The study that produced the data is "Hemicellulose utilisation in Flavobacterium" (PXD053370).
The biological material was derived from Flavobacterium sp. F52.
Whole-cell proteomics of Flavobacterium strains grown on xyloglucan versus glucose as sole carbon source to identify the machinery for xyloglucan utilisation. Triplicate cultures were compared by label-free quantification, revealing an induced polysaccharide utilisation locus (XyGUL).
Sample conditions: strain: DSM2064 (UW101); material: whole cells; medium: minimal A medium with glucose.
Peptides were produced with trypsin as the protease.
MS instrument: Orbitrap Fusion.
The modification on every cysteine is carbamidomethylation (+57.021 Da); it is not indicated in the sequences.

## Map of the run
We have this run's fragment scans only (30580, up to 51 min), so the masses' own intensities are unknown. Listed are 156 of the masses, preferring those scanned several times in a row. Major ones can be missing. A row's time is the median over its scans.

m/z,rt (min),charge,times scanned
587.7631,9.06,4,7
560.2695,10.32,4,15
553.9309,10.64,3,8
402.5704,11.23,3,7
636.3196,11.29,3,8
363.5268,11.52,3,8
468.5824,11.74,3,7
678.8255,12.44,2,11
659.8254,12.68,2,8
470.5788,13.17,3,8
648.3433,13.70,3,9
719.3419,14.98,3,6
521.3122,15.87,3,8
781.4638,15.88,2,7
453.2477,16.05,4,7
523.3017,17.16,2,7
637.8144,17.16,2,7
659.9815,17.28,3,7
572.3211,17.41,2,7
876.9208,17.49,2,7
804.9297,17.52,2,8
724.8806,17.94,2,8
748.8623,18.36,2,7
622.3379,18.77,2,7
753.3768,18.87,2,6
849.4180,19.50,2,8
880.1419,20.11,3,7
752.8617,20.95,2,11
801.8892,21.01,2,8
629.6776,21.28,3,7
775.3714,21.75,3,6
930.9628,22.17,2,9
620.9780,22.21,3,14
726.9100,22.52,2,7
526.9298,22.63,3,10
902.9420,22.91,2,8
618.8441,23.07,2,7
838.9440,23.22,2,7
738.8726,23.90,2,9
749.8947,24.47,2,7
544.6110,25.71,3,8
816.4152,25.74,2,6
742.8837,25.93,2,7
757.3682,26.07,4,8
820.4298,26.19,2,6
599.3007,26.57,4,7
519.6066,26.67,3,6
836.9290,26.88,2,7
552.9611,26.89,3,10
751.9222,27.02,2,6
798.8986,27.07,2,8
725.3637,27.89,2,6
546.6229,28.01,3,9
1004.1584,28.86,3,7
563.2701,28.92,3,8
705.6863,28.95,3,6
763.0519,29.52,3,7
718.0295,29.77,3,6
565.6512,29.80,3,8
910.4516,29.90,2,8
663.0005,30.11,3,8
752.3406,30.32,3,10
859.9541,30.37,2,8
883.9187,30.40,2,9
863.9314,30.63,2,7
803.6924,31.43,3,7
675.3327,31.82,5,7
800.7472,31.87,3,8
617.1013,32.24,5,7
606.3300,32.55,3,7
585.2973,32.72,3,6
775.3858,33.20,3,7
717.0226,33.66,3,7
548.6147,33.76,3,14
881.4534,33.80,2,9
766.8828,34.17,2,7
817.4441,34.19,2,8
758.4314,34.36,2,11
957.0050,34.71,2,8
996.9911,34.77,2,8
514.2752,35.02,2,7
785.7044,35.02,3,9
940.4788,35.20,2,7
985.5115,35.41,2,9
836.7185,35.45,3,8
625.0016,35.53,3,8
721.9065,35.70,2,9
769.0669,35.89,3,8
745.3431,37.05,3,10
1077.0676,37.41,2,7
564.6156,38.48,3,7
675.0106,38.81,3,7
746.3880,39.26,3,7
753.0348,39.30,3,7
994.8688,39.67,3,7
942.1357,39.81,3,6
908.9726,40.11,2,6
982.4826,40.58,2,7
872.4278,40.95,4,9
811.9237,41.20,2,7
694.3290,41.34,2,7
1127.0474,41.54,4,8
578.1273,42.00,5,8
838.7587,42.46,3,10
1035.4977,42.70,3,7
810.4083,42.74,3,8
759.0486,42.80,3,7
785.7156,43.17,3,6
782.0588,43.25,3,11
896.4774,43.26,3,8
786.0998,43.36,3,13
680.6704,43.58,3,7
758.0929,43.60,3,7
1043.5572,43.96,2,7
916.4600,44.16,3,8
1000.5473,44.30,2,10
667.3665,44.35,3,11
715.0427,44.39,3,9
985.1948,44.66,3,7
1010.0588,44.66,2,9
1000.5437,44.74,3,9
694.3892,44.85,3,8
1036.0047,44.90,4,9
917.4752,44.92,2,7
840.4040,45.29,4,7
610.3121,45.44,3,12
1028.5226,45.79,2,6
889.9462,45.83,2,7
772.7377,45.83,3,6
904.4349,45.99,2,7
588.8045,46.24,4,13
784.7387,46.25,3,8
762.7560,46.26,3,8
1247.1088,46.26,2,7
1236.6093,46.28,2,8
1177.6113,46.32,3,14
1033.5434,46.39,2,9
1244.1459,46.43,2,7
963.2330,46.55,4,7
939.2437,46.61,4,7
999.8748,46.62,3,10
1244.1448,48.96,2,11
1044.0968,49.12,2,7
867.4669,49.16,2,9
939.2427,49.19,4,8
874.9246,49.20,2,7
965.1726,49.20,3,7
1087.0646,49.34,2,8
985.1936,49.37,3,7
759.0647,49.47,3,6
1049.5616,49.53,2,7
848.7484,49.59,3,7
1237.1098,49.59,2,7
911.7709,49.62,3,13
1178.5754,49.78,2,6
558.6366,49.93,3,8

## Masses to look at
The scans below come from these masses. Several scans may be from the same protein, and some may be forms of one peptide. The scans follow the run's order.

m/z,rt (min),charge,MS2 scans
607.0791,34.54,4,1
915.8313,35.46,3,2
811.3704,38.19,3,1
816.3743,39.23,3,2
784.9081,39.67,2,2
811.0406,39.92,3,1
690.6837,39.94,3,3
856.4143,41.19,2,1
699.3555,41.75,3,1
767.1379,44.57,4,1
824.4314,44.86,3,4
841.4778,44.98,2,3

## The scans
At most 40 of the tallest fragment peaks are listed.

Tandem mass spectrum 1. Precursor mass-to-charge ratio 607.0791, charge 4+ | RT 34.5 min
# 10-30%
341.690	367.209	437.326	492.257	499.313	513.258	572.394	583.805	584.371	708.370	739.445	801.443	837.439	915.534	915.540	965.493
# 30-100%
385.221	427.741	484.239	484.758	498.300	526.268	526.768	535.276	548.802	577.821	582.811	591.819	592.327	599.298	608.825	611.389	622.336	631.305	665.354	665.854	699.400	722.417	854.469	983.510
Proposed sequence: KVKVEDPGDTLFLEDQLIHTK, 99%
Marked peaks: b6-NH3 2+ = 341.690 | y3-H2O = 367.209 | y3 = 385.221 | y7 2+ = 427.741 | b4-H2O = 437.326 | internal PGDTL = 484.239 | b9 2+ = 484.758 | y8 2+ = 492.257 | y4 = 498.300 | b10-H2O 2+ = 526.268 | b10-NH3 2+ = 526.768 | b10 2+ = 535.276 | y9 2+ = 548.802 | b11-H2O 2+ = 582.811 | b5 = 584.371 | b11 2+ = 591.819 | y5 = 611.389 | y10 2+ = 622.336 | internal PGDTLF = 631.305 | b12 2+ = 665.354 | b12 2+ 13C = 665.854 | b6 = 699.400 | y6-NH3 = 722.417 | y6 = 739.445 | y7-NH3 = 837.439 | y7 = 854.469 | y8-H2O = 965.493 | y8 = 983.510

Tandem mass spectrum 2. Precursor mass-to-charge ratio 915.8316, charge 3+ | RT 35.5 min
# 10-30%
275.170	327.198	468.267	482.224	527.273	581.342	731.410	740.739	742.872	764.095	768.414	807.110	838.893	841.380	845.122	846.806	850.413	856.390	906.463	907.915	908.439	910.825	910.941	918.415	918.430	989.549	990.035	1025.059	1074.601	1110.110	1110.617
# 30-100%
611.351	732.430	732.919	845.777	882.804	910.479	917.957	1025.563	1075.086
Proposed sequence: VLNEAAVAGKVDDLEGLKENVIVGHR, 90%
Marked peaks: b3 = 327.198 | y4 = 468.267 | b5 = 527.273 | y5 = 581.342 | y11 2+ = 611.351 | y13 2+ = 732.430 | b8 = 768.414 | y24 3+ = 845.122 | y8-NH3 = 906.463 | y18 2+ = 989.549 | y19 2+ = 1025.059 | y19 2+ 13C = 1025.563 | y20 2+ = 1074.601 | y21 2+ = 1110.110 | y21 2+ 13C = 1110.617

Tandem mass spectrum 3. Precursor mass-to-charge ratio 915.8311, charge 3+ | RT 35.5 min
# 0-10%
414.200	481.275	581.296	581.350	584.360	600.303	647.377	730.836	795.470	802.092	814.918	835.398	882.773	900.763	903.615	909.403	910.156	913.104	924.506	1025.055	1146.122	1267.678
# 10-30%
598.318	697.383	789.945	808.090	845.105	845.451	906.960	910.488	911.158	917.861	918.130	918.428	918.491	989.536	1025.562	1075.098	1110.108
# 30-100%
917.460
The same precursor as scan 2 and at about the same time. The peaks in common include scan 2's y5, y18 2+, y19 2+ and y21 2+.
Proposed sequence: VLNEAAVAGKVDDLEGLKENVIVGHR, 60%
Marked peaks: b6-NH3 = 581.296 | y5 = 581.350 | b6 = 598.318 | b7 = 697.383 | precursor-NH3 3+ = 910.156 | precursor-NH3 3+ 13C = 910.488 | y18 2+ = 989.536 | y19 2+ = 1025.055 | y19 2+ 13C = 1025.562 | y21 2+ = 1110.108

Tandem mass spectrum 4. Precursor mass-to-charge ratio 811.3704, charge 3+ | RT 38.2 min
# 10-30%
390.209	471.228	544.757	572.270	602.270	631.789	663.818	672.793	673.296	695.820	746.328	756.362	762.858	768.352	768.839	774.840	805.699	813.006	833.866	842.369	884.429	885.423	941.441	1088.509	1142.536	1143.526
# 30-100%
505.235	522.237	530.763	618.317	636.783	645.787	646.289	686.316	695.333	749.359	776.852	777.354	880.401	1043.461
Proposed sequence: NIREDQQGFN[+0.9840]SVYMMLDSGAR, 98%
Marked peaks: y4 = 390.209 | b8 2+ = 471.228 | y5 = 505.235 | y9 2+ = 522.237 | b9 2+ = 544.757 | b10 2+ = 602.270 | y6 = 618.317 | b11-H2O 2+ = 636.783 | b11 2+ = 645.787 | b11 2+ 13C = 646.289 | y12 2+ = 672.793 | y12 2+ 13C = 673.296 | b12-H2O 2+ = 686.316 | b12 2+ = 695.333 | y13 2+ = 746.328 | y7 = 749.359 | b6 = 756.362 | b13-NH3 2+ = 768.352 | y14 2+ = 774.840 | b13 2+ = 776.852 | b13 2+ 13C = 777.354 | precursor-NH3 3+ = 805.699 | b14-NH3 2+ = 833.866 | b14 2+ = 842.369 | y8 = 880.401 | b7 = 884.429 | b8 = 941.441 | y9 = 1043.461 | b9 = 1088.509 | y10 = 1142.536

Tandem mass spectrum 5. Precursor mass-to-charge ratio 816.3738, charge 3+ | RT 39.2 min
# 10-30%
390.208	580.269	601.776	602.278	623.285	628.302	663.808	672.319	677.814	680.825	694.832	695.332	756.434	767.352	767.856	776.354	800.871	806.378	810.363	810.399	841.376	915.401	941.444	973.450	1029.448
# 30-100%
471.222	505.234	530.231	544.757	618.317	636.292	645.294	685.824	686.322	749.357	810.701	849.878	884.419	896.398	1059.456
Relative to scan 4, the neutral mass is about 15.01 Da heavier. The peaks in common include that scan's b7, b8, b8 2+, b9 2+, y4, y5, y6 and y7. Shifted by that mass, divided by the ion's charge: that scan's b14 2+ to 849.878.
Proposed sequence: NIREDQQGFNSVYM[+15.9949]MLDSGAR, 99%
Marked peaks: y4 = 390.208 | b8 2+ = 471.222 | y5 = 505.234 | y9 2+ = 530.231 | b9 2+ = 544.757 | b10 2+ = 601.776 | b10 2+ 13C = 602.278 | y6 = 618.317 | y11 2+ = 623.285 | b5 = 628.302 | b11-H2O 2+ = 636.292 | b11 2+ = 645.294 | b12-H2O 2+ = 685.824 | b12-H2O 2+ 13C = 686.322 | b12 2+ = 694.832 | b12 2+ 13C = 695.332 | y7 = 749.357 | b13-H2O 2+ = 767.352 | b13-H2O 2+ 13C = 767.856 | b13 2+ = 776.354 | precursor-H2O 3+ = 810.363 | precursor-NH3 3+ = 810.701 | b14 2+ = 849.878 | b7 = 884.419 | y8 = 896.398 | b15 2+ = 915.401 | b8 = 941.444 | b17 2+ = 1029.448 | y9 = 1059.456

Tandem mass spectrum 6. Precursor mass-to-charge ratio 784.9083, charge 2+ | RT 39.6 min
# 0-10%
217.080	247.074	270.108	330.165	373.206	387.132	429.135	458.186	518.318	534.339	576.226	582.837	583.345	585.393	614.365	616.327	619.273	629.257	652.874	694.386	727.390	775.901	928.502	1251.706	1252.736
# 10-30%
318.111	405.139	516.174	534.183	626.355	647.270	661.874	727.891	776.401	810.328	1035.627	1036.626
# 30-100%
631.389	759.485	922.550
Proposed sequence: DMASELYKPFVIR, 99%
Marked peaks: internal SE = 217.080 | b2 = 247.074 | b3 = 318.111 | internal SEL = 330.165 | b4-H2O = 387.132 | b4 = 405.139 | b5-H2O = 516.174 | y8 2+ = 518.318 | b5 = 534.183 | y4 = 534.339 | y9 2+ = 582.837 | y5-NH3 = 614.365 | a6 = 619.273 | y10 2+ = 626.355 | b6-H2O = 629.257 | y5 = 631.389 | b6 = 647.270 | y11-H2O 2+ = 652.874 | y11 2+ = 661.874 | y12 2+ = 727.390 | y12 2+ 13C = 727.891 | y6 = 759.485 | precursor-H2O 2+ = 775.901 | precursor-NH3 2+ = 776.401 | b7 = 810.328 | y7 = 922.550 | y8 = 1035.627 | y8 13C = 1036.626 | y10 = 1251.706

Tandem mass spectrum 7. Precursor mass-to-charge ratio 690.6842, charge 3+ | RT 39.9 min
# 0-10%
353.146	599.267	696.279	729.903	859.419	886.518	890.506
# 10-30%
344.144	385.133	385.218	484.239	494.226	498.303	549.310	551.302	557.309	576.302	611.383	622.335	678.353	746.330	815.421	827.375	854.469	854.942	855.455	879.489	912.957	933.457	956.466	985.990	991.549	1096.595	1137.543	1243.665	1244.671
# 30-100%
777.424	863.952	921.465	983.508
Compared with scan 1, the neutral mass is about 355.26 Da lighter. Recurring here: scan 1's y3, y4, y5, y7, y8 and y10 2+. Moved by the same mass: scan 1's b6 to 344.144 (b3 here).
Proposed sequence: VEDPGDTLFLEDQLIHTK, 99%
Marked peaks: b3 = 344.144 | internal DPGD = 385.133 | y3 = 385.218 | internal PGDTL = 484.239 | y4 = 498.303 | y15 3+ = 576.302 | y5 = 611.383 | y10 2+ = 622.335 | b7-H2O = 696.279 | y14 2+ = 815.421 | b8 = 827.375 | y7 = 854.469 | y15-H2O 2+ = 854.942 | y15 2+ = 863.952 | y16-NH3 2+ = 912.957 | y16 2+ = 921.465 | y8 = 983.508 | y17 2+ = 985.990 | y9 = 1096.595 | y10 = 1243.665 | y10 13C = 1244.671

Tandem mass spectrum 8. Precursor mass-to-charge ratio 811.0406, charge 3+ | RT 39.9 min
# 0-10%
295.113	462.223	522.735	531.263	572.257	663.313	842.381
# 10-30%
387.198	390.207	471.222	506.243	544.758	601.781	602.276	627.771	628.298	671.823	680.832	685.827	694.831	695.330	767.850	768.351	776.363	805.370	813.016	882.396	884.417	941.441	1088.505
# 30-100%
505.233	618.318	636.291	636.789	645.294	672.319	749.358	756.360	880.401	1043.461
Compared with scan 4, the neutral mass is about 0.99 Da lighter. Recurring here: scan 4's b9, b9 2+, y4, y5, y6, y7, y8 and y9. Moved by the same mass, divided by the ion's charge: that scan's b10 2+ to 601.781, b11 2+ to 645.294, b12 2+ to 694.831, b13 2+ to 776.363.
Proposed sequence: NIREDQQGFNSVYMMLDSGAR, 99%
Marked peaks: y4 = 390.207 | b8-H2O 2+ = 462.223 | b8 2+ = 471.222 | y5 = 505.233 | b9 2+ = 544.758 | b10 2+ = 601.781 | y6 = 618.318 | b5 = 628.298 | b11-H2O 2+ = 636.291 | b11-NH3 2+ = 636.789 | b11 2+ = 645.294 | b12-H2O 2+ = 685.827 | b12 2+ = 694.831 | b12 2+ 13C = 695.330 | y7 = 749.358 | b6 = 756.360 | b13-NH3 2+ = 767.850 | b13-NH3 2+ 13C = 768.351 | b13 2+ = 776.363 | precursor-NH3 3+ = 805.370 | y8 = 880.401 | b7 = 884.417 | b8 = 941.441 | y9 = 1043.461 | b9 = 1088.505

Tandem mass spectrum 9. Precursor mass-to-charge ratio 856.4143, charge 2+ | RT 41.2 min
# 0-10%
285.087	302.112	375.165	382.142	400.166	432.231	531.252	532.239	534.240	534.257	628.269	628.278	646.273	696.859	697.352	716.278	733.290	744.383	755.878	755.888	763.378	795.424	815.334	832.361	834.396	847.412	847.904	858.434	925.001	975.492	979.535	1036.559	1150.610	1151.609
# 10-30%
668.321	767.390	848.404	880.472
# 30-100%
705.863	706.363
Proposed sequence: WDPYNGVIVSEFTGK, 99%
Marked peaks: b2 = 302.112 | internal PYN = 375.165 | y8-NH3 2+ = 432.231 | internal PYNGV = 531.252 | y6 = 668.321 | y13-H2O 2+ = 696.859 | y13-NH3 2+ = 697.352 | y13 2+ = 705.863 | y13 2+ 13C = 706.363 | b6 = 733.290 | y14 2+ = 763.378 | y7 = 767.390 | b7-NH3 = 815.334 | b7 = 832.361 | precursor-H2O 2+ = 847.412 | precursor-NH3 2+ = 847.904 | y8 = 880.472 | y9 = 979.535 | y10 = 1036.559 | y11 = 1150.610 | y11 13C = 1151.609

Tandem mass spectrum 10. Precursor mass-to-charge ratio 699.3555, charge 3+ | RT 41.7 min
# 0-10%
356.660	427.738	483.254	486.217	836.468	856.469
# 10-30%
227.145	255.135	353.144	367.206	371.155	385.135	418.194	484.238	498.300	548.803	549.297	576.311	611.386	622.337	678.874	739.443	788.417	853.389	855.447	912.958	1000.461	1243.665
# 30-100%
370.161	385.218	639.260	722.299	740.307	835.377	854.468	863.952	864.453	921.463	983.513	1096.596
Compared with scan 7, the neutral mass is about 26.01 Da heavier. The peaks in common include scan 7's y5, y7, y8, y9, y10, y10 2+, y15 2+ and y16 2+. Shifted by that mass: that scan's b3 to 370.161, b8 to 853.389.
Proposed sequence: [+26.0157]-VEDPGDTLFLEDQLIHTK, 90%
Marked peaks: b2 = 255.135 | y3-H2O = 367.206 | b3 = 370.161 | internal PGDT = 371.155 | internal DPGD = 385.135 | y3 = 385.218 | y7 2+ = 427.738 | y8-H2O 2+ = 483.254 | internal PGDTL = 484.238 | internal LEDQ = 486.217 | y4 = 498.300 | y9 2+ = 548.803 | y5 = 611.386 | y10 2+ = 622.337 | b6 = 639.260 | y11 2+ = 678.874 | b7-H2O = 722.299 | y6 = 739.443 | b7 = 740.307 | b8-H2O = 835.377 | y7-H2O = 836.468 | b8 = 853.389 | y7 = 854.468 | y15-NH3 2+ = 855.447 | y15 2+ = 863.952 | y15 2+ 13C = 864.453 | y16-NH3 2+ = 912.958 | y16 2+ = 921.463 | y8 = 983.513 | b9 = 1000.461 | y9 = 1096.596 | y10 = 1243.665

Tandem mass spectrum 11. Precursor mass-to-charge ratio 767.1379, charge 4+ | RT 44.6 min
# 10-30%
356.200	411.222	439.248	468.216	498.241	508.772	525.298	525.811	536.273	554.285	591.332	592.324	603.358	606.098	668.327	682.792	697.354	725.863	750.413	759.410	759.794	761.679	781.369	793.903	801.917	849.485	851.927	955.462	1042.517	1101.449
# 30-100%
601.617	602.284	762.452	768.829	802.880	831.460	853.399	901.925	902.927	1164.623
Proposed sequence: DIIGHILSVTDVPTTAAFLDNMKDMGYK, 90%
Marked peaks: y4 = 498.241 | b10 2+ = 525.298 | b5 = 536.273 | y16 3+ = 601.617 | b7 = 762.452 | y14 2+ = 802.880 | b8-H2O = 831.460 | b8 = 849.485 | y15 2+ = 853.399 | y16 2+ = 901.925 | y9 = 1101.449 | b11 = 1164.623

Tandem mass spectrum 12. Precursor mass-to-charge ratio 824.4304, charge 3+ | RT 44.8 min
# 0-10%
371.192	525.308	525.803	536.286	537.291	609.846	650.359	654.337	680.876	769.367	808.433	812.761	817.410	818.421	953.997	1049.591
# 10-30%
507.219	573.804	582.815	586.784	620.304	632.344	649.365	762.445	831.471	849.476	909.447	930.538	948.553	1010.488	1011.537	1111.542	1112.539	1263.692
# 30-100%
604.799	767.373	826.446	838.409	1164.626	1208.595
Against scan 11, the neutral mass is about 594.25 Da lighter. The peaks in common include scan 11's b5, b7, b8, b10 2+ and b11. Shifted by that mass, divided by the ion's charge: scan 11's y16 2+ to 604.799 (y11 2+ here).
Proposed sequence: DIIGHILSVTDVPTTAAFLDNMK, 99%
Marked peaks: internal PTTA = 371.192 | y4 = 507.219 | b10 2+ = 525.308 | b5 = 536.286 | b11-H2O 2+ = 573.804 | b11 2+ = 582.815 | y11 2+ = 604.799 | y5 = 620.304 | b12 2+ = 632.344 | b6 = 649.365 | y12 2+ = 654.337 | b13 2+ = 680.876 | b7 = 762.445 | y6 = 767.373 | b16-H2O 2+ = 808.433 | precursor-H2O 3+ = 818.421 | b8-H2O = 831.471 | y7 = 838.409 | b8 = 849.476 | y8 = 909.447 | b9-H2O = 930.538 | b9 = 948.553 | y9 = 1010.488 | b10 = 1049.591 | y10 = 1111.542 | y10 13C = 1112.539 | b11 = 1164.626 | y11 = 1208.595 | b12 = 1263.692

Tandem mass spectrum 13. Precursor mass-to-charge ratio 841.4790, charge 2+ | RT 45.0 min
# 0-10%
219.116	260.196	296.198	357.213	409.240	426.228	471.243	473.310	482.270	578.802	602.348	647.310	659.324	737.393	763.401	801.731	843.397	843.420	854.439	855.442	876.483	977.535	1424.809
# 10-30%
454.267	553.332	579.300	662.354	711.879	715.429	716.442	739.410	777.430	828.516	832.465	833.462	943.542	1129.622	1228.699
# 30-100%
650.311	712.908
Proposed sequence: KEPVVWDILENVIK, 99%
Marked peaks: y2 = 260.196 | internal PVV = 296.198 | b4 = 454.267 | internal DILE = 471.243 | y4 = 473.310 | b5 = 553.332 | y5 = 602.348 | b11 2+ = 662.354 | b12 2+ = 711.879 | y12 2+ = 712.908 | y6 = 715.429 | b6 = 739.410 | y13 2+ = 777.430 | y7 = 828.516 | precursor-H2O 2+ = 832.465 | b7 = 854.439 | y8 = 943.542 | y9 = 1129.622 | y10 = 1228.699 | y12 = 1424.809

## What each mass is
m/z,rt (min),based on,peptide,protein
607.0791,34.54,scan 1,KVKVEDPGDTLFLEDQLIHTK,rpoC
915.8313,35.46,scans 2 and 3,VLNEAAVAGKVDDLEGLKENVIVGHR,rpoC
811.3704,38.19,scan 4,NIREDQQGFN[+0.9840]SVYMMLDSGAR,rpoC
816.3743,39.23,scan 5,NIREDQQGFNSVYM[+15.9949]MLDSGAR,rpoC
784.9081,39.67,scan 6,DMASELYKPFVIR,rpoC
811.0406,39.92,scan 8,NIREDQQGFNSVYMMLDSGAR,rpoC
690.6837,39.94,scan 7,VEDPGDTLFLEDQLIHTK,rpoC
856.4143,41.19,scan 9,WDPYNGVIVSEFTGK,rpoC
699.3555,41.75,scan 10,[+26.0157]-VEDPGDTLFLEDQLIHTK,rpoC
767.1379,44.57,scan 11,DIIGHILSVTDVPTTAAFLDNMKDMGYK,rpoC
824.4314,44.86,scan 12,DIIGHILSVTDVPTTAAFLDNMK,rpoC
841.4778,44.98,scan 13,KEPVVWDILENVIK,rpoC

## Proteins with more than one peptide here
- Scans 1, 2, 4, 5, 6, 7, 8, 9, 10, 11, 12 and 13: 9 peptides of DNA-directed RNA polymerase subunit beta' (rpoC, A0A444W0W1, Flavobacterium anhuiense). These scans cover residues 413-425, 446-459, 644-671, 741-761, 1061-1075, 1290-1310 and 1399-1424 of its 1457 residues. Scan 3 may belong here too.